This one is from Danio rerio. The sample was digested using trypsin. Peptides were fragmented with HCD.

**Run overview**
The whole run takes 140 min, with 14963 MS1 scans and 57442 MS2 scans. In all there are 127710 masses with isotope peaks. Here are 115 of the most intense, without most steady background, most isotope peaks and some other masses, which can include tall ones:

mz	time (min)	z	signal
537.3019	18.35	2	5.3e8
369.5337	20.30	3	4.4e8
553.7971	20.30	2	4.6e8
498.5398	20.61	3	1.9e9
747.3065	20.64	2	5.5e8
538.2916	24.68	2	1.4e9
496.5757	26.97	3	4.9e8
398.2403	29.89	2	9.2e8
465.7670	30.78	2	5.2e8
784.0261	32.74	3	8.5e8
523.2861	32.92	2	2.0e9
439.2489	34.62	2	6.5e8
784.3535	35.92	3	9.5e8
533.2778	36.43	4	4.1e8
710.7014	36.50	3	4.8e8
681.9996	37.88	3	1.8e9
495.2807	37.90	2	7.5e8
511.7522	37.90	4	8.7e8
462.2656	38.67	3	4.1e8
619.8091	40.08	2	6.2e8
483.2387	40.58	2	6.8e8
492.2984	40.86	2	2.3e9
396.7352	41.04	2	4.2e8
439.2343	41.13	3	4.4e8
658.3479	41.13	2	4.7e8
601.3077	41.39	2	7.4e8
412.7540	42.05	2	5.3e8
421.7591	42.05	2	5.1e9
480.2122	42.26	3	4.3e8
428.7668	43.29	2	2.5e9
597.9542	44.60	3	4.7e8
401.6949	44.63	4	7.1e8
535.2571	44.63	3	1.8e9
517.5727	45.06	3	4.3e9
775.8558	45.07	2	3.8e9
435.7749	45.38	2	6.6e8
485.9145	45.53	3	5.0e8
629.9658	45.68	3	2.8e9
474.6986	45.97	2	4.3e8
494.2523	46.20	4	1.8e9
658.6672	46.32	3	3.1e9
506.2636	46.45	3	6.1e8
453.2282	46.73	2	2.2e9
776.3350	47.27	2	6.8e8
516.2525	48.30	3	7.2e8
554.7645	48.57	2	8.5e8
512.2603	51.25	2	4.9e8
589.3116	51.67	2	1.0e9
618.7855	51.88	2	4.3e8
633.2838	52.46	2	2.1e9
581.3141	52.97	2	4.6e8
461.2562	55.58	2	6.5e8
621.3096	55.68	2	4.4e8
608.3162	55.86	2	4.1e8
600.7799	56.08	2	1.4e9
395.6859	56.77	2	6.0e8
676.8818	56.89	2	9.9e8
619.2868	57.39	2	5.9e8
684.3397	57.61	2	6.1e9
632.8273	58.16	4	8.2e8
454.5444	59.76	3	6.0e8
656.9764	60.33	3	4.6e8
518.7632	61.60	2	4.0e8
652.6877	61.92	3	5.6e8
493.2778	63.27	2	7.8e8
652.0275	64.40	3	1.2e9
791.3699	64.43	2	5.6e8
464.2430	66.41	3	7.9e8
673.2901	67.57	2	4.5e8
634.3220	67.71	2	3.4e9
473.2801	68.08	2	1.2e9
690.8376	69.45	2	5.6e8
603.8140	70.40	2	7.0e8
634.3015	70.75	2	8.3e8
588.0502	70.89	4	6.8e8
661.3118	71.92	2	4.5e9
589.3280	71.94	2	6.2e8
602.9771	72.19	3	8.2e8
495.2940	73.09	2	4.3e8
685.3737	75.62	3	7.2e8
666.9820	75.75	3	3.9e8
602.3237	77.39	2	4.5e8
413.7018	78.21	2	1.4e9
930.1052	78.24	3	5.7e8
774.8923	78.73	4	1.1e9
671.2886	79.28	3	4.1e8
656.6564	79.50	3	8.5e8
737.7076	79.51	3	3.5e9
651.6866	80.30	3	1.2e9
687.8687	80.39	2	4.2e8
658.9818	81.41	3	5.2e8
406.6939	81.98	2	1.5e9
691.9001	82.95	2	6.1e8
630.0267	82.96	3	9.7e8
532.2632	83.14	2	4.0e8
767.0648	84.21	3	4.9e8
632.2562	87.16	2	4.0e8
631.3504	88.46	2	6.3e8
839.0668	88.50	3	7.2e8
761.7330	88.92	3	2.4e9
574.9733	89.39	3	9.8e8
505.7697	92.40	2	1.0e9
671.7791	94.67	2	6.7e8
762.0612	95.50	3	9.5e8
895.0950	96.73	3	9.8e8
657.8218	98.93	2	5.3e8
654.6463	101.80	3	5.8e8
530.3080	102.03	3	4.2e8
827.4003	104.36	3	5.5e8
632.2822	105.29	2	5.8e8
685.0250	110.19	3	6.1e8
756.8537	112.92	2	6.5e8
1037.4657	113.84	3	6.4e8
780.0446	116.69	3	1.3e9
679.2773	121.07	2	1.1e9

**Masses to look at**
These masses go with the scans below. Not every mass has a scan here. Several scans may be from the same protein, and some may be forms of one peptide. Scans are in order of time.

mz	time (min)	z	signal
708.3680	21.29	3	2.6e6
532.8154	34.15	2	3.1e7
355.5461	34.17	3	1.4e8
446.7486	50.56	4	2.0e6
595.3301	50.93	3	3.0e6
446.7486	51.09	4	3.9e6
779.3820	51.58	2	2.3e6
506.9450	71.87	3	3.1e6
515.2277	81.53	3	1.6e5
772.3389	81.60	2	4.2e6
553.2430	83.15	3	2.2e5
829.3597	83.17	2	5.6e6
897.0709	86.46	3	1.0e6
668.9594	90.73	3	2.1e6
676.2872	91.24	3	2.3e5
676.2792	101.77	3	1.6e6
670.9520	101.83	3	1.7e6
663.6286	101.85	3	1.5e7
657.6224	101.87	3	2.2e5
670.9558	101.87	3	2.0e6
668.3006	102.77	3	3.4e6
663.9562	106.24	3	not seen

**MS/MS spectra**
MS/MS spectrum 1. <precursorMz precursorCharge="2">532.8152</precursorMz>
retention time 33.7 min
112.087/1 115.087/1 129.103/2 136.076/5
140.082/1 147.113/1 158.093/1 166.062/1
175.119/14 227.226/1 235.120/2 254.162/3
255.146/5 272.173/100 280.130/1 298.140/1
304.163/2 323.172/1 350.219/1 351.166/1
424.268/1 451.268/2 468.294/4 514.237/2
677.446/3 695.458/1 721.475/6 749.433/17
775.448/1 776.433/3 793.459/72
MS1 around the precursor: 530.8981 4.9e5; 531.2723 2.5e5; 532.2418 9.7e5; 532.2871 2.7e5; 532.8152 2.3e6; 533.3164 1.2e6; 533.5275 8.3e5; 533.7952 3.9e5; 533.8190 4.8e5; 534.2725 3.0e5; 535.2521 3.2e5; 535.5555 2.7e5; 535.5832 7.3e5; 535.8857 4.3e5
Peak annotations: 175.119 = y1+, 272.173 = y2+, 468.294 = b4+, 793.459 = b7+, 158.093 = y1-NH3+, 254.162 = y2-H2O+, 255.146 = y2-NH3+, 451.268 = b4-NH3+, 775.448 = b7-H2O+, 776.433 = b7-NH3+, 112.087 = immonium R-NH3
Putative peptide: TPLRPLDPR, probable
Protein: Eukaryotic translation initiation factor 4 gamma 1a isoform X1 (eif4g1a, A0A8M3B020)

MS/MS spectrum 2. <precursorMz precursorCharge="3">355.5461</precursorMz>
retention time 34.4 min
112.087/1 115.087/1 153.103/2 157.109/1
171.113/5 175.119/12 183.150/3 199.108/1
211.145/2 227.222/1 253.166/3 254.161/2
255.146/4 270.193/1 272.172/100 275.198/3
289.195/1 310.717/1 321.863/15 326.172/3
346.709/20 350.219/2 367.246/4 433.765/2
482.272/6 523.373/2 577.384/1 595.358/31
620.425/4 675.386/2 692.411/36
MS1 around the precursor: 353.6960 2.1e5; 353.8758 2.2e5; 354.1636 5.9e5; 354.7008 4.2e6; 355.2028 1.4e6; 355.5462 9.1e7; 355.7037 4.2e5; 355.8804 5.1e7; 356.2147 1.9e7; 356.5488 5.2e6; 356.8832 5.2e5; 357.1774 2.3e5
Peak annotations: 175.119 = y1+, 272.172 = y2+, 433.765 = y7++, 321.863 = y8+++, 199.108 = b2+, 157.109 = y1-H2O+, 254.161 = y2-H2O+, 255.146 = y2-NH3+, 482.272 = y4-H2O+, 171.113 = a2+, 183.150 = internal PL-CO, 211.145 = internal PL, 270.193 = internal LR, 326.172 = internal PLD, 367.246 = internal PLR, 577.384 = internal PLRPL, 692.411 = internal PLRPLD, 112.087 = immonium R-NH3
Putative peptide: TPLRPLDPR, probable
Protein: Eukaryotic translation initiation factor 4 gamma 1a isoform X1 (eif4g1a, A0A8M3B020)

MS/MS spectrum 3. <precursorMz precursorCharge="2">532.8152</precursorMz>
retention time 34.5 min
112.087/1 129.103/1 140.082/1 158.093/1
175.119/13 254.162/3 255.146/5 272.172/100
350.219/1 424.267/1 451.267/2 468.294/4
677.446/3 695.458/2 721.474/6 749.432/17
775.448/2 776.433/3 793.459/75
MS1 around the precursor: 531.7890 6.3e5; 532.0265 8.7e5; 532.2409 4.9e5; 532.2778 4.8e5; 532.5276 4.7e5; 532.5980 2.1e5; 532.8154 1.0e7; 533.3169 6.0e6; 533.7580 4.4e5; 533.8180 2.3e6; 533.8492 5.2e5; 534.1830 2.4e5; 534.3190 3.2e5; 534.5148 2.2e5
The same precursor as scan 1. Recurring here: that scan's b4+, b7+, y1+ and y2+.
Peak annotations: 175.119 = y1+, 272.172 = y2+, 468.294 = b4+, 793.459 = b7+, 158.093 = y1-NH3+, 254.162 = y2-H2O+, 255.146 = y2-NH3+, 451.267 = b4-NH3+, 775.448 = b7-H2O+, 776.433 = b7-NH3+, 112.087 = immonium R-NH3
Putative peptide: TPLRPLDPR, probable
Protein: Eukaryotic translation initiation factor 4 gamma 1a isoform X1 (eif4g1a, A0A8M3B020)

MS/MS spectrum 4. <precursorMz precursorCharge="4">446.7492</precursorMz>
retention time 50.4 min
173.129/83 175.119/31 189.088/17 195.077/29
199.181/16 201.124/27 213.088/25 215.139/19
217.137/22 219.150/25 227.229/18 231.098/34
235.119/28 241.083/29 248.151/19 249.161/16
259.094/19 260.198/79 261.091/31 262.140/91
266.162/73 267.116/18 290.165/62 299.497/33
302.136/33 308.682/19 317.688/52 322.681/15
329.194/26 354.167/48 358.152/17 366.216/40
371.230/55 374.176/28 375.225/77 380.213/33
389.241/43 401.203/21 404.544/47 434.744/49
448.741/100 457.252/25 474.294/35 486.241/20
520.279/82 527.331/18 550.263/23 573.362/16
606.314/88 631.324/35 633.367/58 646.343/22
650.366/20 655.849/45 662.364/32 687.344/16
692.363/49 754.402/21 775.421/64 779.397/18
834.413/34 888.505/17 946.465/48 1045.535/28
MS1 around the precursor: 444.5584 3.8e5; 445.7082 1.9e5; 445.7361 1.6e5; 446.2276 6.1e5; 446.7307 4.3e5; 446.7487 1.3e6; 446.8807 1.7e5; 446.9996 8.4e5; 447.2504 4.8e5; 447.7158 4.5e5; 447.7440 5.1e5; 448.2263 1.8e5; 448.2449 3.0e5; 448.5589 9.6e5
Peak annotations: 262.140 = y2+, 375.225 = y3+, 474.294 = y4+, 573.362 = y5+, 775.421 = y7+, 888.505 = y8+, 266.162 = b2+, 662.364 = b6+, 380.213 = b7++, 448.741 = b8++, 299.497 = b8+++, 606.314 = b11++, 404.544 = b11+++, 655.849 = b12++, 248.151 = b2-H2O+, 322.681 = b6-H2O++, 302.136 = internal SDV, 401.203 = internal SDVV, 550.263 = internal PHISD, 631.324 = internal PEGLPH
Putative peptide: HKPEGLPHISDVVLDK, secure
Protein: Eukaryotic translation initiation factor 4 gamma 1a isoform X1 (eif4g1a, A0A8M3B020)

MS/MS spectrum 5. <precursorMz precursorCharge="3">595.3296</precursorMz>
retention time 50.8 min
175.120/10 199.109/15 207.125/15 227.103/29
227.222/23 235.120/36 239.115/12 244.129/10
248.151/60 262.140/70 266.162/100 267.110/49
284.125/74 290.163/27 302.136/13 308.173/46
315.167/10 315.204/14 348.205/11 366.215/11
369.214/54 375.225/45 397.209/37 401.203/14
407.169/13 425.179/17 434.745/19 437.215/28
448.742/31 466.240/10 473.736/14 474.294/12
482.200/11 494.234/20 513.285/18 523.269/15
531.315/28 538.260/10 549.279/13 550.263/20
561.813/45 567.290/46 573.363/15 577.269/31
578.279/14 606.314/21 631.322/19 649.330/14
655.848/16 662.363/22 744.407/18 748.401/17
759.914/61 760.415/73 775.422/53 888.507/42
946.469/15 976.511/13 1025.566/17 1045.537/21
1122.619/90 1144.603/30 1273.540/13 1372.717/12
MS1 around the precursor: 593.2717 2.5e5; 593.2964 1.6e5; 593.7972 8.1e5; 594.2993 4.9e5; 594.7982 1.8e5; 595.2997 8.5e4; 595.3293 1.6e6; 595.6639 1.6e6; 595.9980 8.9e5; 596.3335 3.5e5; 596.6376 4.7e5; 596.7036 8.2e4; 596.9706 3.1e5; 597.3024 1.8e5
Same neutral mass as scan 4, at another charge and at about the same time. Recurring here: scan 4's b11++, b12++, y2+, y3+, y4+, y5+, y7+ and y8+.
Peak annotations: 262.140 = y2+, 375.225 = y3+, 474.294 = y4+, 573.363 = y5+, 775.422 = y7+, 888.507 = y8+, 1025.566 = y9+, 513.285 = y9++, 1122.619 = y10+, 561.813 = y10++, 759.914 = y14++, 266.162 = b2+, 549.279 = b5+, 662.363 = b6+, 448.742 = b8++, 606.314 = b11++, 655.848 = b12++, 244.129 = y2-H2O+, 248.151 = b2-H2O+, 199.109 = internal PE-CO, 207.125 = internal PH-CO, 227.103 = internal PE, 235.120 = internal PH, 284.125 = internal PEG, 302.136 = internal SDV, 348.205 = internal LPH, 397.209 = internal PEGL, 401.203 = internal SDVV, 550.263 = internal PHISD, 631.322 = internal PEGLPH, 649.330 = internal PHISDV, 760.415 = y14++ isotope
Putative peptide: HKPEGLPHISDVVLDK, secure
Protein: Eukaryotic translation initiation factor 4 gamma 1a isoform X1 (eif4g1a, A0A8M3B020)

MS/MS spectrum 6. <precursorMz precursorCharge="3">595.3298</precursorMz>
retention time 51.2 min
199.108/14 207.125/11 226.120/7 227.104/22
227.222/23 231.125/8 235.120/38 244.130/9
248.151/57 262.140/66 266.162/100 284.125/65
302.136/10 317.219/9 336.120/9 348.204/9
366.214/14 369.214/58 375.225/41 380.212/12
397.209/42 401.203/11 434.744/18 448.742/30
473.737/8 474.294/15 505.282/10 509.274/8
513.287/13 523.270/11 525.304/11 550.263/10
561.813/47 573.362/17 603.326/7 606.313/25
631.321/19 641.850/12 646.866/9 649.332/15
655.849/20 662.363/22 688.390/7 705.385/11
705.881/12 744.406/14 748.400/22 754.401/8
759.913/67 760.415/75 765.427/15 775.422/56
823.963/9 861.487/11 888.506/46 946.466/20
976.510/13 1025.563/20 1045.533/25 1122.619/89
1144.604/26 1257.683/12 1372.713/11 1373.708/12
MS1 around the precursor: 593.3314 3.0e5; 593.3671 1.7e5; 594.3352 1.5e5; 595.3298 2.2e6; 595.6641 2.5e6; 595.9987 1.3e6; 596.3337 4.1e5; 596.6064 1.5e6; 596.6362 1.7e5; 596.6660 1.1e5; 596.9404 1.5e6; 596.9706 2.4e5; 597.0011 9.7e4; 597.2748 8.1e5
The same neutral mass as scan 4, in a different charge state. The peaks in common include scan 4's b11++, b12++, y2+, y3+, y4+, y5+, y7+ and y8+.
Peak annotations: 262.140 = y2+, 375.225 = y3+, 474.294 = y4+, 573.362 = y5+, 688.390 = y6+, 775.422 = y7+, 888.506 = y8+, 1025.563 = y9+, 513.287 = y9++, 1122.619 = y10+, 561.813 = y10++, 646.866 = y12++, 759.913 = y14++, 823.963 = y15++, 266.162 = b2+, 662.363 = b6+, 380.212 = b7++, 448.742 = b8++, 505.282 = b9++, 606.313 = b11++, 655.849 = b12++, 705.385 = b13++, 244.130 = y2-H2O+, 248.151 = b2-H2O+, 199.108 = internal PE-CO, 207.125 = internal PH-CO, 227.104 = internal PE, 235.120 = internal PH, 284.125 = internal PEG, 302.136 = internal SDV, 348.204 = internal LPH, 397.209 = internal PEGL, 401.203 = internal SDVV, 550.263 = internal PHISD, 631.321 = internal PEGLPH, 649.332 = internal PHISDV, 705.881 = b13++ isotope, 760.415 = y14++ isotope
Putative peptide: HKPEGLPHISDVVLDK, secure
Protein: Eukaryotic translation initiation factor 4 gamma 1a isoform X1 (eif4g1a, A0A8M3B020)

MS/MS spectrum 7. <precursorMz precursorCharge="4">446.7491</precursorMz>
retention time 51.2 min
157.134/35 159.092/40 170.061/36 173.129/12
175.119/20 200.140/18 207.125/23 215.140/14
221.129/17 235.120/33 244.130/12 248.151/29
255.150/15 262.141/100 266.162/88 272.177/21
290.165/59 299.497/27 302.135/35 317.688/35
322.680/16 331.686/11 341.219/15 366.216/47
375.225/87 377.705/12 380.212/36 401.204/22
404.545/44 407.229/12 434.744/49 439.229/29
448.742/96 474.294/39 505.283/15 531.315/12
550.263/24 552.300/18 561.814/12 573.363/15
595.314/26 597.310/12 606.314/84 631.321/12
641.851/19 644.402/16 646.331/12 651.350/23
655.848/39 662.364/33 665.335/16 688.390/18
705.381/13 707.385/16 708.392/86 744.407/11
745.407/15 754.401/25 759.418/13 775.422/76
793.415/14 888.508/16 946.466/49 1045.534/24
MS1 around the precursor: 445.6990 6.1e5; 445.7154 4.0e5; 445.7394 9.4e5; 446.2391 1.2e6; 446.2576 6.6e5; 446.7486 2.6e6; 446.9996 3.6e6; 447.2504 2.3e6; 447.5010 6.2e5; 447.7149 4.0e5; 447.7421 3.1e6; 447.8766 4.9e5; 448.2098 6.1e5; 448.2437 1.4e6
Same neutral mass as scan 6, at another charge and at about the same time. The peaks in common include that scan's y2+, y3+, y4+, y5+, y6+, y7+, y8+ and y10++.
Peak annotations: 262.141 = y2+, 375.225 = y3+, 474.294 = y4+, 573.363 = y5+, 688.390 = y6+, 775.422 = y7+, 888.508 = y8+, 561.814 = y10++, 266.162 = b2+, 662.364 = b6+, 331.686 = b6++, 759.418 = b7+, 380.212 = b7++, 448.742 = b8++, 299.497 = b8+++, 505.283 = b9++, 606.314 = b11++, 404.545 = b11+++, 655.848 = b12++, 705.381 = b13++, 244.130 = y2-H2O+, 248.151 = b2-H2O+, 322.680 = b6-H2O++, 597.310 = b11-H2O++, 207.125 = internal PH-CO, 235.120 = internal PH, 302.135 = internal SDV, 401.204 = internal SDVV, 550.263 = internal PHISD, 631.321 = internal PEGLPH
Putative peptide: HKPEGLPHISDVVLDK, secure
Protein: Eukaryotic translation initiation factor 4 gamma 1a isoform X1 (eif4g1a, A0A8M3B020)

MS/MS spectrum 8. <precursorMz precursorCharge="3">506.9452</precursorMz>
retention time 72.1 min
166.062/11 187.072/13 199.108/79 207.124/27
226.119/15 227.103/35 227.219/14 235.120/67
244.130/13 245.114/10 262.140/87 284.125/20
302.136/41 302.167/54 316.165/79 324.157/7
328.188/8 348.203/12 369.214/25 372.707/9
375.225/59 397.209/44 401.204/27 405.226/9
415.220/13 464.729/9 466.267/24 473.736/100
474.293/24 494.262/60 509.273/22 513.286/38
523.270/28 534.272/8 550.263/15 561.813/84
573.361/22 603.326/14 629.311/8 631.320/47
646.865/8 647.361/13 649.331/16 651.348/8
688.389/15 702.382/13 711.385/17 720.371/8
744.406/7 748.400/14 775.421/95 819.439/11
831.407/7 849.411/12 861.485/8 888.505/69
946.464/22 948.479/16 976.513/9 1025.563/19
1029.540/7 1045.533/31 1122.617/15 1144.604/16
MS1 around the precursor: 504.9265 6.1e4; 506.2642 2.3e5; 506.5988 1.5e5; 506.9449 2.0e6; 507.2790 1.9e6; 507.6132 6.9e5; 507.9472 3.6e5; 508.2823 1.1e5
Against scan 5, the neutral mass is about 265.15 Da lighter. The peaks in common include that scan's y4+, y5+, y7+, y8+, y9+, y9++, y10+ and y10++. Moved by the same mass, divided by the ion's charge: that scan's b5+ to 284.125 (b3+ here), b6+ to 397.209 (b4+ here), b8++ to 316.165 (b6++ here), b11++ to 473.736 (b9++ here), b12++ to 523.270 (b10++ here).
Peak annotations: 262.140 = y2+, 375.225 = y3+, 474.293 = y4+, 573.361 = y5+, 688.389 = y6+, 775.421 = y7+, 888.505 = y8+, 1025.563 = y9+, 513.286 = y9++, 1122.617 = y10+, 561.813 = y10++, 646.865 = y12++, 711.385 = y13++, 227.103 = b2+, 284.125 = b3+, 397.209 = b4+, 494.262 = b5+, 631.320 = b6+, 316.165 = b6++, 744.406 = b7+, 372.707 = b7++, 946.464 = b9+, 473.736 = b9++, 1045.533 = b10+, 523.270 = b10++, 1144.604 = b11+, 244.130 = y2-H2O+, 245.114 = y2-NH3+, 702.382 = y13-H2O++, 464.729 = b9-H2O++, 199.108 = a2+, 369.214 = a4+, 466.267 = a5+, 603.326 = a6+, 187.072 = internal EG, 207.124 = internal PH-CO, 235.120 = internal PH, 302.136 = internal SDV, 328.188 = internal VLD, 348.203 = internal LPH, 401.204 = internal SDVV, 405.226 = internal GLPH, 415.220 = internal ISDV, 550.263 = internal PHISD, 649.331 = internal PHISDV
Putative peptide: PEGLPHISDVVLDK, secure
Protein: Eukaryotic translation initiation factor 4 gamma 1a isoform X1 (eif4g1a, A0A8M3B020)

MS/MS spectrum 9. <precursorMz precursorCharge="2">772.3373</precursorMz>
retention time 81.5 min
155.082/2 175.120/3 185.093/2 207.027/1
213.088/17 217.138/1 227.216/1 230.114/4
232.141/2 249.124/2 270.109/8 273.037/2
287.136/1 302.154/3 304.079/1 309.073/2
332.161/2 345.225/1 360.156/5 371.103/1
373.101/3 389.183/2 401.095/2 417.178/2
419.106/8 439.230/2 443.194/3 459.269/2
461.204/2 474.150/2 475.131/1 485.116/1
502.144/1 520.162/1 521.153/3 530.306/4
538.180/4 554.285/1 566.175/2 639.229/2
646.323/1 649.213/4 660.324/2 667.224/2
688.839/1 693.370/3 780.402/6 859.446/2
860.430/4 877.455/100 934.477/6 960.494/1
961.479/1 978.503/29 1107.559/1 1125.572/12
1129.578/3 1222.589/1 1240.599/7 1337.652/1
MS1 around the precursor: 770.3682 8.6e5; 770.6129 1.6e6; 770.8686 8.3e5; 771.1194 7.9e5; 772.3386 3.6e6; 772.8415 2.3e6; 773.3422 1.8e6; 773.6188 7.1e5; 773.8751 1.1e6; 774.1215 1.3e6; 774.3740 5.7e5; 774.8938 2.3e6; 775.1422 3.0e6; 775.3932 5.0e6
Peak annotations: 175.120 = y1+, 232.141 = y2+, 345.225 = y3+, 459.269 = y4+, 530.306 = y5+, 693.370 = y6+, 780.402 = y7+, 877.455 = y8+, 439.230 = y8++, 978.503 = y9+, 1125.572 = y10+, 1240.599 = y11+, 1337.652 = y12+, 207.027 = b2+, 304.079 = b3+, 419.106 = b4+, 566.175 = b5+, 667.224 = b6+, 859.446 = y8-H2O+, 860.430 = y8-NH3+, 960.494 = y9-H2O+, 961.479 = y9-NH3+, 1107.559 = y10-H2O+, 554.285 = y10-H2O++, 1222.589 = y11-H2O+, 660.324 = y12-H2O++, 688.839 = y13-H2O++, 401.095 = b4-H2O+, 649.213 = b6-H2O+, 538.180 = a5+, 639.229 = a6+, 155.082 = internal GP, 185.093 = internal PS, 213.088 = internal PD, 249.124 = internal FT, 270.109 = internal GPD, 360.156 = internal PDF, 417.178 = internal GPDF, 461.204 = internal PDFT, 646.323 = internal PSYANL
Putative peptide: C[+45.9877]GPDFTPSYANLGR, probable
Protein: Eukaryotic translation initiation factor 4 gamma 1a isoform X1 (eif4g1a, A0A8M3B020)

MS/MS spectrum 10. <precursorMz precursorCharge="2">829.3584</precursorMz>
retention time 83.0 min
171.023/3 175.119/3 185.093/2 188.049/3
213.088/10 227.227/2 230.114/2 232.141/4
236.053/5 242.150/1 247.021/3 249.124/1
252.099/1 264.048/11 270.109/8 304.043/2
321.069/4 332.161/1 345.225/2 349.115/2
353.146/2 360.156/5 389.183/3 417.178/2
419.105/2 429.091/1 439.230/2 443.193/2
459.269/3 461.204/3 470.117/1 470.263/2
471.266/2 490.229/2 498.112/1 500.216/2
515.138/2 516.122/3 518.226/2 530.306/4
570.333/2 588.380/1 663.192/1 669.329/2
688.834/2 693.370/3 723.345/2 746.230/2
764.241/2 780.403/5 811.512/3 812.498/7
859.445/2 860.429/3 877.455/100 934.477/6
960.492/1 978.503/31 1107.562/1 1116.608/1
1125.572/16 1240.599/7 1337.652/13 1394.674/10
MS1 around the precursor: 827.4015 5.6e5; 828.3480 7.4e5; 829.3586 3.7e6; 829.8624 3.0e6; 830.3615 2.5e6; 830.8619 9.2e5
Against scan 9, the neutral mass is about 114.04 Da heavier. The peaks in common include that scan's y6+, y7+, y8+, y8++, y9+, y10+, y11+ and y12+. Moved by the same mass: that scan's b2+ to 321.069 (b3+ here).
Peak annotations: 175.119 = y1+, 232.141 = y2+, 345.225 = y3+, 459.269 = y4+, 530.306 = y5+, 693.370 = y6+, 780.403 = y7+, 877.455 = y8+, 439.230 = y8++, 978.503 = y9+, 1125.572 = y10+, 1240.599 = y11+, 1337.652 = y12+, 669.329 = y12++, 1394.674 = y13+, 264.048 = b2+, 321.069 = b3+, 859.445 = y8-H2O+, 860.429 = y8-NH3+, 960.492 = y9-H2O+, 1107.562 = y10-H2O+, 688.834 = y13-H2O++, 247.021 = b2-NH3+, 304.043 = b3-NH3+, 515.138 = b5-H2O+, 516.122 = b5-NH3+, 663.192 = b6-NH3+, 764.241 = b7-NH3+, 236.053 = a2+, 185.093 = internal PS, 213.088 = internal PD, 249.124 = internal FT, 270.109 = internal GPD, 360.156 = internal PDF, 417.178 = internal GPDF, 419.105 = internal C[+45.9877]GPD, 461.204 = internal PDFT
Putative peptide: NC[+45.9877]GPDFTPSYANLGR, probable
Protein: Eukaryotic translation initiation factor 4 gamma 1a isoform X1 (eif4g1a, A0A8M3B020)

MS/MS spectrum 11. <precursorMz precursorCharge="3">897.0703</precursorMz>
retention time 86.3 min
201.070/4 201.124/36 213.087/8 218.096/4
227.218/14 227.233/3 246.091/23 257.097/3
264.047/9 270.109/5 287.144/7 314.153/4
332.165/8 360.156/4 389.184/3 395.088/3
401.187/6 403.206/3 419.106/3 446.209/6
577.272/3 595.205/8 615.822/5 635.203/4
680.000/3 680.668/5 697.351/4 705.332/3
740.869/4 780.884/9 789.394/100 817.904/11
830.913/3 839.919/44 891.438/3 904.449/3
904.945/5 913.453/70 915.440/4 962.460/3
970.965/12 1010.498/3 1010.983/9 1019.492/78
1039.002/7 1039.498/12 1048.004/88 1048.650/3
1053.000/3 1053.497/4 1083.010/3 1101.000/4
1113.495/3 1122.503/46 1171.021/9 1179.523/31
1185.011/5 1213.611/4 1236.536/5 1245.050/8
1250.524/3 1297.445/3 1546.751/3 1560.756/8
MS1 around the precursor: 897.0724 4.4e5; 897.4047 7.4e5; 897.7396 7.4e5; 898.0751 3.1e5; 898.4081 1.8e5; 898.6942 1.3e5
Peak annotations: 403.206 = y5+, 577.272 = y7+, 705.332 = y8+, 615.822 = y13++, 697.351 = y14++, 740.869 = y15++, 789.394 = y16++, 839.919 = y17++, 913.453 = y18++, 970.965 = y19++, 1019.492 = y20++, 1048.004 = y21++, 1122.503 = y22++, 1179.523 = y23++, 1245.050 = y24++, 201.124 = b2+, 332.165 = b3+, 446.209 = b4+, 595.205 = b5+, 915.440 = y10-NH3+, 1213.611 = y13-NH3+, 1560.756 = y16-NH3+, 780.884 = y16-NH3++, 830.913 = y17-H2O++, 904.449 = y18-H2O++, 904.945 = y18-NH3++, 962.460 = y19-NH3++, 1010.983 = y20-NH3++, 1039.002 = y21-H2O++, 1039.498 = y21-NH3++, 1113.495 = y22-H2O++, 1171.021 = y23-NH3++, 1236.536 = y24-NH3++, 314.153 = b3-H2O+, 635.203 = b6-NH3+, 213.087 = internal PD, 218.096 = internal MN-CO, 246.091 = internal MN, 264.047 = internal NC[+45.9877], 270.109 = internal GPD, 360.156 = internal PDF, 395.088 = internal MNC[+45.9877], 419.106 = internal C[+45.9877]GPD
Putative peptide: SLMNC[+45.9877]GPDFTPSYANLGR[+14.0157]QSSGGGGR, uncertain
Protein: Eukaryotic translation initiation factor 4 gamma 1a isoform X1 (eif4g1a, A0A8M3B020), if the peptide is right

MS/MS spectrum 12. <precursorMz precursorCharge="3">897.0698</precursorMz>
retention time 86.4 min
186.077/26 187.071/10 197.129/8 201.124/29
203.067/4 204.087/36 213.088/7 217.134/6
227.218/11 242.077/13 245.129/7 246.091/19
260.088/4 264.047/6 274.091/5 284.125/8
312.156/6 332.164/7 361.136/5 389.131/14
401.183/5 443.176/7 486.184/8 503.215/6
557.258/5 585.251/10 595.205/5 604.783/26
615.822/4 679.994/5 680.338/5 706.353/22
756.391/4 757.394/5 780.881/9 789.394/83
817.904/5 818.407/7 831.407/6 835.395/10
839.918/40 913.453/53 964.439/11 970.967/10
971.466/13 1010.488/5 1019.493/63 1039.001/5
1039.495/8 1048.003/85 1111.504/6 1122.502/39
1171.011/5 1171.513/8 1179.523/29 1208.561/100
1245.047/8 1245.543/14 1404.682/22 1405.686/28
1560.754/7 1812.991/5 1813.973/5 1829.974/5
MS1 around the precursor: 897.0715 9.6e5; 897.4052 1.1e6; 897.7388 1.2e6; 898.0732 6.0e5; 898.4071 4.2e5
Peak annotations: 615.822 = y13++, 789.394 = y16++, 839.918 = y17++, 913.453 = y18++, 970.967 = y19++, 1019.493 = y20++, 1048.003 = y21++, 1122.502 = y22++, 1179.523 = y23++, 1245.047 = y24++, 201.124 = b2+, 332.164 = b3+, 595.205 = b5+, 1560.754 = y16-NH3+, 780.881 = y16-NH3++, 831.407 = y17-NH3++, 1010.488 = y20-H2O++, 1039.001 = y21-H2O++, 1039.495 = y21-NH3++, 1171.011 = y23-NH3++, 213.088 = internal PD, 246.091 = internal MN, 264.047 = internal NC[+45.9877], 971.466 = y19++ isotope, 1171.513 = y23-NH3++ isotope, 1245.543 = y24++ isotope
Putative peptide: SLMNC[+45.9877]GPDFTPSYANLGR[+14.0157]QSSGGGGR, outside chance
Protein: Eukaryotic translation initiation factor 4 gamma 1a isoform X1 (eif4g1a, A0A8M3B020), if the peptide is right

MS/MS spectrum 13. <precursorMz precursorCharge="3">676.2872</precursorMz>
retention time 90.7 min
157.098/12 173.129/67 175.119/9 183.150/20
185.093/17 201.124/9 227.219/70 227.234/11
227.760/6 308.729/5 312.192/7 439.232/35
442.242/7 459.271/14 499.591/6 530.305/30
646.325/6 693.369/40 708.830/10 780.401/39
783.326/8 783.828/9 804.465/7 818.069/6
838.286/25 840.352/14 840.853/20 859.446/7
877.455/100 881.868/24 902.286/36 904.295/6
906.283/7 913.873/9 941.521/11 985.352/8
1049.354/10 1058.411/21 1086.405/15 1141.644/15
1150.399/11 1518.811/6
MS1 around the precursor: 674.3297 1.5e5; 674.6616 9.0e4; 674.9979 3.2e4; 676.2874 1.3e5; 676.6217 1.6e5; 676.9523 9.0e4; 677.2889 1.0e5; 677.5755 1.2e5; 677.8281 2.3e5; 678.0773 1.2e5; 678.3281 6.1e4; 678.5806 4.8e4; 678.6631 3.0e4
Peak annotations: 175.119 = y1+, 459.271 = y4+, 530.305 = y5+, 693.369 = y6+, 780.401 = y7+, 877.455 = y8+, 439.232 = y8++, 708.830 = y13++, 783.326 = y14++, 840.352 = y15++, 913.873 = y16++, 201.124 = b2+, 902.286 = b8+, 1049.354 = b9+, 1150.399 = b10+, 442.242 = y4-NH3+, 859.446 = y8-H2O+, 881.868 = y16-CH4SO++, 838.286 = b8-CH4SO+, 985.352 = b9-CH4SO+, 1086.405 = b10-CH4SO+, 173.129 = a2+, 157.098 = internal PS-CO, 185.093 = internal PS, 646.325 = internal PSYANL, 783.828 = y14++ isotope, 840.853 = y15++ isotope
Putative peptide: SLM(+15.99)NC(+45.99)GPDFTPSYANLGR with a sodium ion in place of a proton (+21.982 Da); the site is not settled, uncertain
Protein: Eukaryotic translation initiation factor 4 gamma 1a isoform X1 (eif4g1a, A0A8M3B020), if the peptide is right

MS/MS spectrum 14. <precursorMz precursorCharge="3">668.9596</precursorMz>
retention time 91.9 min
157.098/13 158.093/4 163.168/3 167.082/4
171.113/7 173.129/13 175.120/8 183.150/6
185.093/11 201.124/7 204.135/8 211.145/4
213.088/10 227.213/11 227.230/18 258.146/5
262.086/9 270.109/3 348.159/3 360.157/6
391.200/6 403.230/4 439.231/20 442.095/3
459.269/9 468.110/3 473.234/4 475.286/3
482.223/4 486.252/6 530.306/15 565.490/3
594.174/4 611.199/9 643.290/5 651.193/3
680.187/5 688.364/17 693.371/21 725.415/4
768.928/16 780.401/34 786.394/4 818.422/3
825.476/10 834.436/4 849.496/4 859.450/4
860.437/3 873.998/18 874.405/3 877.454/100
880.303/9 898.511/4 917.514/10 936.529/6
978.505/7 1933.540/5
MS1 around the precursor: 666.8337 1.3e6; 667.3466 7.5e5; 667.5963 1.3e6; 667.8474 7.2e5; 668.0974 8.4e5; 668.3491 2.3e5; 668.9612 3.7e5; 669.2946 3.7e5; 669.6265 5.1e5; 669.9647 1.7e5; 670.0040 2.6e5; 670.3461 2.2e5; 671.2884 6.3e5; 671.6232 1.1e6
Compared with scan 10, the neutral mass is about 347.15 Da heavier. Shared peaks include that scan's y1+, y4+, y5+, y6+, y7+, y8+, y8++ and y9+. Shifted by that mass: scan 10's b2+ to 611.199 (b5+ here).
Peak annotations: 175.120 = y1+, 459.269 = y4+, 530.306 = y5+, 693.371 = y6+, 780.401 = y7+, 877.454 = y8+, 439.231 = y8++, 978.505 = y9+, 201.124 = b2+, 348.159 = b3+, 611.199 = b5+, 880.303 = b8+, 158.093 = y1-NH3+, 859.450 = y8-H2O+, 860.437 = y8-NH3+, 594.174 = b5-NH3+, 651.193 = b6-NH3+, 173.129 = a2+, 157.098 = internal PS-CO, 167.082 = internal PS-H2O, 171.113 = internal LG, 185.093 = internal PS, 213.088 = internal PD, 262.086 = internal M[+15.9949]N, 270.109 = internal GPD, 360.157 = internal PDF
Putative peptide: SLM[+15.9949]NC[+45.9877]GPDFTPSYANLGR, probable
Protein: Eukaryotic translation initiation factor 4 gamma 1a isoform X1 (eif4g1a, A0A8M3B020)

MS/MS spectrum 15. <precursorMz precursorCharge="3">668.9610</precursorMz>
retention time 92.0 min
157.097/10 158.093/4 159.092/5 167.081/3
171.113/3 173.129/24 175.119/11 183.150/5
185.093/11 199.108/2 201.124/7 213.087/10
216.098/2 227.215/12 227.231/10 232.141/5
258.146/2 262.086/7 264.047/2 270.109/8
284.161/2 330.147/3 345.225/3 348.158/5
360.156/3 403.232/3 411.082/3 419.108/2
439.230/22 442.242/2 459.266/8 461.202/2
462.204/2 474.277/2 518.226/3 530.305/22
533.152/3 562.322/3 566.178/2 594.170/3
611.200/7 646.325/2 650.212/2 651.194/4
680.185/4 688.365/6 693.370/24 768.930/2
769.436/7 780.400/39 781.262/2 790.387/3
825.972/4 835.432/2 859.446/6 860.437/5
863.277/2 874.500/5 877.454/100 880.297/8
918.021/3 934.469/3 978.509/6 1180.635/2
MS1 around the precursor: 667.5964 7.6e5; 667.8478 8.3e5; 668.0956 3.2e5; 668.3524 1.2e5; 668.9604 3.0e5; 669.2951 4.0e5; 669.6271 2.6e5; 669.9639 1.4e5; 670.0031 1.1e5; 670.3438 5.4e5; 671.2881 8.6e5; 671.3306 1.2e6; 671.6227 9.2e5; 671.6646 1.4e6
Same precursor as scan 14 and at about the same time. Recurring here: scan 14's y1+, y4+, y5+, y6+, y7+, y8+, y8++ and y9+.
Peak annotations: 175.119 = y1+, 232.141 = y2+, 345.225 = y3+, 459.266 = y4+, 530.305 = y5+, 693.370 = y6+, 780.400 = y7+, 877.454 = y8+, 439.230 = y8++, 978.509 = y9+, 201.124 = b2+, 348.158 = b3+, 462.204 = b4+, 611.200 = b5+, 880.297 = b8+, 158.093 = y1-NH3+, 442.242 = y4-NH3+, 859.446 = y8-H2O+, 284.161 = b3-CH4SO+, 330.147 = b3-H2O+, 594.170 = b5-NH3+, 650.212 = b6-H2O+, 651.194 = b6-NH3+, 863.277 = b8-NH3+, 173.129 = a2+, 157.097 = internal PS-CO, 167.081 = internal PS-H2O, 185.093 = internal PS, 199.108 = internal TP, 213.087 = internal PD, 262.086 = internal M[+15.9949]N, 264.047 = internal NC[+45.9877], 270.109 = internal GPD, 360.156 = internal PDF, 411.082 = internal M[+15.9949]NC[+45.9877], 419.108 = internal C[+45.9877]GPD, 461.202 = internal PDFT, 646.325 = internal PSYANL
Putative peptide: SLM[+15.9949]NC[+45.9877]GPDFTPSYANLGR, probable
Protein: Eukaryotic translation initiation factor 4 gamma 1a isoform X1 (eif4g1a, A0A8M3B020)
Looks chimeric with: GISPLSLRPANPLGIDIDR/3 at m/z 668.71, with 171.113 = b2+, 258.146 = b3+, 403.232 = y3+, 688.365 = y6+, 1180.635 = y11+

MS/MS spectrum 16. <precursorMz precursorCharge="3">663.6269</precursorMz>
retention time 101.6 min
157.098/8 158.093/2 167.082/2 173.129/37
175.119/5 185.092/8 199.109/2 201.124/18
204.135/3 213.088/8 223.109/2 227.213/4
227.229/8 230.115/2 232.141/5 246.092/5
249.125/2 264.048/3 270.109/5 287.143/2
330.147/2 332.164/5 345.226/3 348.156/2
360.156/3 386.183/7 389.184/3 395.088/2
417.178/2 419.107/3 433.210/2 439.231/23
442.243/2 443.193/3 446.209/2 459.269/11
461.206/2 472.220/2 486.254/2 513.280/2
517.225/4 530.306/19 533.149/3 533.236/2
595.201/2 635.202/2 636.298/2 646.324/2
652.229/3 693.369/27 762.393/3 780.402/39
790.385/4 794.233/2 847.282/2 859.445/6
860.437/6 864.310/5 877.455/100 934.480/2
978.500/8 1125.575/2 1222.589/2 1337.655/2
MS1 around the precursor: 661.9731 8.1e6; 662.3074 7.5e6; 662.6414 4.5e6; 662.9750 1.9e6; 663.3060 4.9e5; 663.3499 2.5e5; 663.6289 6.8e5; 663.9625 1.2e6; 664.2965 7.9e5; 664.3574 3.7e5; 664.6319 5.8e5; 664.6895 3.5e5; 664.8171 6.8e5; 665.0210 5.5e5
Relative to scan 14, the neutral mass is about 16.00 Da lighter. The peaks in common include that scan's y1+, y4+, y5+, y6+, y7+, y8+, y8++ and y9+. Moved by the same mass: scan 14's b3+ to 332.164, b5+ to 595.201, b8+ to 864.310.
Peak annotations: 175.119 = y1+, 232.141 = y2+, 345.226 = y3+, 459.269 = y4+, 530.306 = y5+, 693.369 = y6+, 780.402 = y7+, 877.455 = y8+, 439.231 = y8++, 978.500 = y9+, 1125.575 = y10+, 1337.655 = y12+, 201.124 = b2+, 332.164 = b3+, 446.209 = b4+, 595.201 = b5+, 652.229 = b6+, 864.310 = b8+, 158.093 = y1-NH3+, 442.243 = y4-NH3+, 513.280 = y5-NH3+, 762.393 = y7-H2O+, 859.445 = y8-H2O+, 860.437 = y8-NH3+, 1222.589 = y11-H2O+, 635.202 = b6-NH3+, 847.282 = b8-NH3+, 173.129 = a2+, 157.098 = internal PS-CO, 167.082 = internal PS-H2O, 185.092 = internal PS, 199.109 = internal TP, 213.088 = internal PD, 246.092 = internal MN, 249.125 = internal FT, 264.048 = internal NC[+45.9877], 270.109 = internal GPD, 330.147 = internal PSY-H2O, 348.156 = internal PSY, 360.156 = internal PDF, 395.088 = internal MNC[+45.9877], 417.178 = internal GPDF, 419.107 = internal C[+45.9877]GPD, 433.210 = internal FTPS, 461.206 = internal PDFT, 533.236 = internal PSYAN, 646.324 = internal PSYANL
Putative peptide: SLMNC[+45.9877]GPDFTPSYANLGR, probable
Protein: Eukaryotic translation initiation factor 4 gamma 1a isoform X1 (eif4g1a, A0A8M3B020)

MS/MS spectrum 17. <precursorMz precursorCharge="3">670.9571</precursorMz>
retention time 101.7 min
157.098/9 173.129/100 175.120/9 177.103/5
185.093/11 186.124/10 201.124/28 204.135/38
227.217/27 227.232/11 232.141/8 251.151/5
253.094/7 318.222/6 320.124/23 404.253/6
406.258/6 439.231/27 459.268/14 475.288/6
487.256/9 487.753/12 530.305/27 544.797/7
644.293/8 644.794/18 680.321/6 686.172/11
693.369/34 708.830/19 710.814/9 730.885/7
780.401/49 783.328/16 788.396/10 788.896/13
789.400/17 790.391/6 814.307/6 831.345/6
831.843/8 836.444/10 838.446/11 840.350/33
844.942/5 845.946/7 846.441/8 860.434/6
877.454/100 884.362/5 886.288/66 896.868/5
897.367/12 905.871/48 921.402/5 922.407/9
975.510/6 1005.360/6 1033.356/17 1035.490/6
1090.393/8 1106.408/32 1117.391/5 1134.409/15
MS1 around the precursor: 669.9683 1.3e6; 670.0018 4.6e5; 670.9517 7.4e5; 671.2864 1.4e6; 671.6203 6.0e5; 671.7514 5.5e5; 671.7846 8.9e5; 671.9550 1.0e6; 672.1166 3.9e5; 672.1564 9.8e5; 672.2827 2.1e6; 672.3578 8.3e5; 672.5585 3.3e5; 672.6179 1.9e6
Peak annotations: 175.120 = y1+, 232.141 = y2+, 459.268 = y4+, 530.305 = y5+, 693.369 = y6+, 780.401 = y7+, 877.454 = y8+, 439.231 = y8++, 680.321 = y12++, 708.830 = y13++, 783.328 = y14++, 840.350 = y15++, 905.871 = y16++, 201.124 = b2+, 886.288 = b8+, 1033.356 = b9+, 1134.409 = b10+, 860.434 = y8-NH3+, 831.345 = y15-H2O++, 831.843 = y15-NH3++, 896.868 = y16-H2O++, 173.129 = a2+, 1005.360 = a9+, 1106.408 = a10+, 157.098 = internal PS-CO, 185.093 = internal PS
Putative peptide: SLMNC(+45.99)GPDFTPSYANLGR plus a sodium ion in place of a proton (+21.982 Da), site not determined, uncertain
Protein: Eukaryotic translation initiation factor 4 gamma 1a isoform X1 (eif4g1a, A0A8M3B020), if the peptide is right

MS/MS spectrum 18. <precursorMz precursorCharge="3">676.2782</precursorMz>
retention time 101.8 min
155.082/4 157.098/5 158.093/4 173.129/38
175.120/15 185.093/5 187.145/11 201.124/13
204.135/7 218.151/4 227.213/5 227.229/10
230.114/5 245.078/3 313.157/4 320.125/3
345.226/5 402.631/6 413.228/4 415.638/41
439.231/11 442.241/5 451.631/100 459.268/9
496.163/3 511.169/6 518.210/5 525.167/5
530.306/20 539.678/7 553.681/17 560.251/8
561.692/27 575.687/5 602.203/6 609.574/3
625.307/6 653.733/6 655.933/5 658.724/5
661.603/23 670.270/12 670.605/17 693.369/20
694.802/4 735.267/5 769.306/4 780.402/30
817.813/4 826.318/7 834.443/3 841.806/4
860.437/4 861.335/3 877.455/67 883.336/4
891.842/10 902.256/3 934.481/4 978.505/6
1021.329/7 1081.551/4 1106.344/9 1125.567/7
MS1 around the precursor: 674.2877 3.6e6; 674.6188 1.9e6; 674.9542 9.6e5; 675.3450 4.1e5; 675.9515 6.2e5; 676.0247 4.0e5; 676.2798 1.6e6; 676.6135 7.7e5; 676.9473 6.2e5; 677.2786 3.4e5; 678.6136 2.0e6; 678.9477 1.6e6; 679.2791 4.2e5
Peak annotations: 175.120 = y1+, 345.226 = y3+, 459.268 = y4+, 530.306 = y5+, 693.369 = y6+, 780.402 = y7+, 877.455 = y8+, 439.231 = y8++, 978.505 = y9+, 1125.567 = y10+, 609.574 = y16+++, 201.124 = b2+, 902.256 = b8+, 158.093 = y1-NH3+, 442.241 = y4-NH3+, 860.437 = y8-NH3+, 173.129 = a2+, 670.270 = prec-H2O+++, 670.605 = prec-NH3+++, 155.082 = internal GP, 157.098 = internal PS-CO, 185.093 = internal PS
Putative peptide: SLMNC(+45.99)GPDFTPSYANLGR with a calcium ion in place of two protons (+37.947 Da) (unlocalised), uncertain
Protein: Eukaryotic translation initiation factor 4 gamma 1a isoform X1 (eif4g1a, A0A8M3B020), if the peptide is right

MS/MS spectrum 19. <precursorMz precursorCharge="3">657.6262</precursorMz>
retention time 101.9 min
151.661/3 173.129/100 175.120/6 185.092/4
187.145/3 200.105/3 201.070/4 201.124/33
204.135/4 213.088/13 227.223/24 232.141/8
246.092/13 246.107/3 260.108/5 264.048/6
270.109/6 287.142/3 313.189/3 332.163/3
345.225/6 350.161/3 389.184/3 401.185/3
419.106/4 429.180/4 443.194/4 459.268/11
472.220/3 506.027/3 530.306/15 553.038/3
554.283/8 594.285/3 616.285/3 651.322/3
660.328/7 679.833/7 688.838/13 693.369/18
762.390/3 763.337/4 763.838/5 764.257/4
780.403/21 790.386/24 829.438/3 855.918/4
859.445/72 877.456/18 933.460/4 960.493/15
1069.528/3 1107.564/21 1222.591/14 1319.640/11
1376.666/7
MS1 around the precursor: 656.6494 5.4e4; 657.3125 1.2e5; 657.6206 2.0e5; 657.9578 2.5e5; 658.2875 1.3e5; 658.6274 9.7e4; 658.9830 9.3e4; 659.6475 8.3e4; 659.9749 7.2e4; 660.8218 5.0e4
Peak annotations: none made
Putative peptide: no reliable match

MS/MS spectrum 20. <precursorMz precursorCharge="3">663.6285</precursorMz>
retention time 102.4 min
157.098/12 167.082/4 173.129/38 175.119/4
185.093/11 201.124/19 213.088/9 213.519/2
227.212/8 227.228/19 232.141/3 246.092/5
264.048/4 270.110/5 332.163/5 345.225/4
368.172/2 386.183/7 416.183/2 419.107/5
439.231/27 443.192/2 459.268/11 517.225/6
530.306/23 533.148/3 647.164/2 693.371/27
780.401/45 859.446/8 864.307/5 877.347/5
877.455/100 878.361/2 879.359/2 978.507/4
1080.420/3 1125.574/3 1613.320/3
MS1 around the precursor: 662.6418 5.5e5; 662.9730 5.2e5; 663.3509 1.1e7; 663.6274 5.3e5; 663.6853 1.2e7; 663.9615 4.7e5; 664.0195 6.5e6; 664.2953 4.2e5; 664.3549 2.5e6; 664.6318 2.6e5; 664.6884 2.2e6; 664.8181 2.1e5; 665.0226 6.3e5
Same precursor as scan 16. The peaks in common include scan 16's y4+, y5+, y6+, y7+, y8+, y8++, y9+ and y10+.
Peak annotations: 175.119 = y1+, 232.141 = y2+, 345.225 = y3+, 459.268 = y4+, 530.306 = y5+, 693.371 = y6+, 780.401 = y7+, 877.455 = y8+, 439.231 = y8++, 978.507 = y9+, 1125.574 = y10+, 201.124 = b2+, 332.163 = b3+, 864.307 = b8+, 859.446 = y8-H2O+, 173.129 = a2+, 157.098 = internal PS-CO, 167.082 = internal PS-H2O, 185.093 = internal PS, 213.088 = internal PD, 246.092 = internal MN, 264.048 = internal NC[+45.9877], 270.110 = internal GPD, 419.107 = internal C[+45.9877]GPD
Putative peptide: SLMNC[+45.9877]GPDFTPSYANLGR, probable
Protein: Eukaryotic translation initiation factor 4 gamma 1a isoform X1 (eif4g1a, A0A8M3B020)

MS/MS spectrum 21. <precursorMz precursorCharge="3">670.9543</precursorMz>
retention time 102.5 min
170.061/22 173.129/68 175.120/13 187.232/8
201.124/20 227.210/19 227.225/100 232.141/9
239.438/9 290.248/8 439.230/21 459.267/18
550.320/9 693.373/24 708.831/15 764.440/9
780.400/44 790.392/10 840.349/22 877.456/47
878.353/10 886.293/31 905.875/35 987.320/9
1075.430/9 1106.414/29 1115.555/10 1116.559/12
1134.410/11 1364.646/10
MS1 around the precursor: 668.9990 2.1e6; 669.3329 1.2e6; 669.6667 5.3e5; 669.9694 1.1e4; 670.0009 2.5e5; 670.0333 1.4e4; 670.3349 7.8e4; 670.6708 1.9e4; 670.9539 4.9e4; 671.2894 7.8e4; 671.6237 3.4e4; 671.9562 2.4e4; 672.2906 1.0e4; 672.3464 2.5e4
Peak annotations: 175.120 = y1+, 232.141 = y2+, 459.267 = y4+, 693.373 = y6+, 780.400 = y7+, 877.456 = y8+, 439.230 = y8++, 708.831 = y13++, 840.349 = y15++, 905.875 = y16++, 201.124 = b2+, 886.293 = b8+, 1134.410 = b10+, 173.129 = a2+, 1106.414 = a10+
Putative peptide: SLMNC(+45.99)GPDFTPSYANLGR with a sodium ion in place of a proton (+21.982 Da) (unlocalised), uncertain
Protein: Eukaryotic translation initiation factor 4 gamma 1a isoform X1 (eif4g1a, A0A8M3B020), if the peptide is right

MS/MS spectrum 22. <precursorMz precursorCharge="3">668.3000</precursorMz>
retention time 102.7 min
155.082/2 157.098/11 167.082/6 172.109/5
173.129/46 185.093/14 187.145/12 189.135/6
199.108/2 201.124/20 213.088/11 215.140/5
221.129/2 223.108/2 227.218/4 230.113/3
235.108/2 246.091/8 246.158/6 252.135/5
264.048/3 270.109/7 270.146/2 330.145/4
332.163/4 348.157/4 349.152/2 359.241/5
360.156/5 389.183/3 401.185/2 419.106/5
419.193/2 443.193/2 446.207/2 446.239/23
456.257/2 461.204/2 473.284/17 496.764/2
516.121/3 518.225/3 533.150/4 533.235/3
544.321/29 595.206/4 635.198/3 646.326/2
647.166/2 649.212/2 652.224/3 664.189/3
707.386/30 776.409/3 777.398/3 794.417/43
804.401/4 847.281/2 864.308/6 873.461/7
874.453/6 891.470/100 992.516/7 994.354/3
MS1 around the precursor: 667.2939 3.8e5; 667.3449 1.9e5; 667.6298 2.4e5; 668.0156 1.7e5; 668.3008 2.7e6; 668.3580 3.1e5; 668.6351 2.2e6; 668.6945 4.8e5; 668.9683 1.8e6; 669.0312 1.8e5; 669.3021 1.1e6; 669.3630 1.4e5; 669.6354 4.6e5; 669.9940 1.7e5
Peak annotations: 189.135 = y1+, 246.158 = y2+, 359.241 = y3+, 473.284 = y4+, 544.321 = y5+, 707.386 = y6+, 794.417 = y7+, 891.470 = y8+, 446.239 = y8++, 992.516 = y9+, 496.764 = y9++, 201.124 = b2+, 332.163 = b3+, 446.207 = b4+, 595.206 = b5+, 652.224 = b6+, 864.308 = b8+, 172.109 = y1-NH3+, 456.257 = y4-NH3+, 776.409 = y7-H2O+, 777.398 = y7-NH3+, 873.461 = y8-H2O+, 635.198 = b6-NH3+, 847.281 = b8-NH3+, 994.354 = b9-NH3+, 173.129 = a2+, 155.082 = internal GP, 157.098 = internal PS-CO, 167.082 = internal PS-H2O, 185.093 = internal PS, 199.108 = internal TP, 213.088 = internal PD, 235.108 = internal YA, 246.091 = internal MN, 264.048 = internal NC[+45.9877], 270.109 = internal GPD, 330.145 = internal PSY-H2O, 348.157 = internal PSY, 349.152 = internal YAN, 360.156 = internal PDF, 419.106 = internal C[+45.9877]GPD, 419.193 = internal PSYA, 461.204 = internal PDFT, 533.235 = internal PSYAN, 646.326 = internal PSYANL
Putative peptide: SLMNC[+45.9877]GPDFTPSYANLGR[+14.0157], uncertain
Protein: Eukaryotic translation initiation factor 4 gamma 1a isoform X1 (eif4g1a, A0A8M3B020), if the peptide is right

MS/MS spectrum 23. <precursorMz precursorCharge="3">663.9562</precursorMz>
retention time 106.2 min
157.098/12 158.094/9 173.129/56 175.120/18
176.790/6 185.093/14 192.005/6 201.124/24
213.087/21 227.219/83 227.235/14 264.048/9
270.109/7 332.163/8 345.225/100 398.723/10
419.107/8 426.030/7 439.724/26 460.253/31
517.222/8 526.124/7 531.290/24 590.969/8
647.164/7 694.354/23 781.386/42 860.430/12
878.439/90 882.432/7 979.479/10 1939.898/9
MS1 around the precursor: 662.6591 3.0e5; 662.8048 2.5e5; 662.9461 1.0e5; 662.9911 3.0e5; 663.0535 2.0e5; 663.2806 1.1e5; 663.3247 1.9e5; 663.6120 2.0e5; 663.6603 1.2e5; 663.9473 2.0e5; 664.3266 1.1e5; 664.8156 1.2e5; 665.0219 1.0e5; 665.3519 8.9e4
Compared with scan 20, this peptide measures about 0.98 Da heavier. Shared peaks include scan 20's b2+, b3+, y1+ and y3+. Shifted by that mass: that scan's y4+ to 460.253, y5+ to 531.290, y6+ to 694.354, y7+ to 781.386, y8+ to 878.439.
Peak annotations: 175.120 = y1+, 345.225 = y3+, 460.253 = y4+, 531.290 = y5+, 694.354 = y6+, 781.386 = y7+, 878.439 = y8+, 439.724 = y8++, 979.479 = y9+, 201.124 = b2+, 332.163 = b3+, 158.094 = y1-NH3+, 860.430 = y8-H2O+, 173.129 = a2+, 157.098 = internal PS-CO, 185.093 = internal PS, 213.087 = internal PD, 264.048 = internal NC[+45.9877], 270.109 = internal GPD, 419.107 = internal C[+45.9877]GPD
Putative peptide: SLMNC[+45.9877]GPDFTPSYAN[+0.9840]LGR, probable
Protein: Eukaryotic translation initiation factor 4 gamma 1a isoform X1 (eif4g1a, A0A8M3B020)

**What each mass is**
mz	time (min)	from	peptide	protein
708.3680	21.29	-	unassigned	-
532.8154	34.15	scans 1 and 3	TPLRPLDPR	eif4g1a
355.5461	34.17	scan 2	TPLRPLDPR	eif4g1a
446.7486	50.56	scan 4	HKPEGLPHISDVVLDK	eif4g1a
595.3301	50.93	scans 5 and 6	HKPEGLPHISDVVLDK	eif4g1a
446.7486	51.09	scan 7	HKPEGLPHISDVVLDK	eif4g1a
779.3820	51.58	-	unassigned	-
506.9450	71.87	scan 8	PEGLPHISDVVLDK	eif4g1a
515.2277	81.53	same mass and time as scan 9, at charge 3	C[+45.9877]GPDFTPSYANLGR	eif4g1a
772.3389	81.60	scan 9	C[+45.9877]GPDFTPSYANLGR	eif4g1a
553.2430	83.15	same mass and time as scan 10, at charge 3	NC[+45.9877]GPDFTPSYANLGR	eif4g1a
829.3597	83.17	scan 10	NC[+45.9877]GPDFTPSYANLGR	eif4g1a
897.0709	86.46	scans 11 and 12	SLMNC[+45.9877]GPDFTPSYANLGR[+14.0157]QSSGGGGR (only a guess)	eif4g1a, if the peptide is right
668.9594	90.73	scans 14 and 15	SLM[+15.9949]NC[+45.9877]GPDFTPSYANLGR	eif4g1a
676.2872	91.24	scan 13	SLM(+15.99)NC(+45.99)GPDFTPSYANLGR plus a sodium ion in place of a proton (+21.982 Da), site not determined (only a guess)	eif4g1a, if the peptide is right
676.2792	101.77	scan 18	SLMNC(+45.99)GPDFTPSYANLGR with a calcium ion in place of two protons (+37.947 Da) (unlocalised) (only a guess)	eif4g1a, if the peptide is right
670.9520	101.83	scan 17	SLMNC(+45.99)GPDFTPSYANLGR with a sodium ion in place of a proton (+21.982 Da) (unlocalised) (only a guess)	eif4g1a, if the peptide is right
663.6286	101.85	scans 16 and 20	SLMNC[+45.9877]GPDFTPSYANLGR	eif4g1a
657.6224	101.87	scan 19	unassigned	-
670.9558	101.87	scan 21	SLMNC(+45.99)GPDFTPSYANLGR with a sodium ion in place of a proton (+21.982 Da) (unlocalised) (only a guess)	eif4g1a, if the peptide is right
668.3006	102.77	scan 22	SLMNC[+45.9877]GPDFTPSYANLGR[+14.0157] (only a guess)	eif4g1a, if the peptide is right
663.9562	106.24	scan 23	SLMNC[+45.9877]GPDFTPSYAN[+0.9840]LGR	eif4g1a

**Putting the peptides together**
- Scans 1, 2, 3, 4, 5, 6, 7, 8, 9, 10, 14, 15, 16, 20 and 23: 6 peptides of Eukaryotic translation initiation factor 4 gamma 1a isoform X1 (eif4g1a, A0A8M3B020). These scans cover residues 662-677 and 681-707 of its 1640 residues. Scans 11, 12, 13, 17, 18, 21 and 22 may belong here too.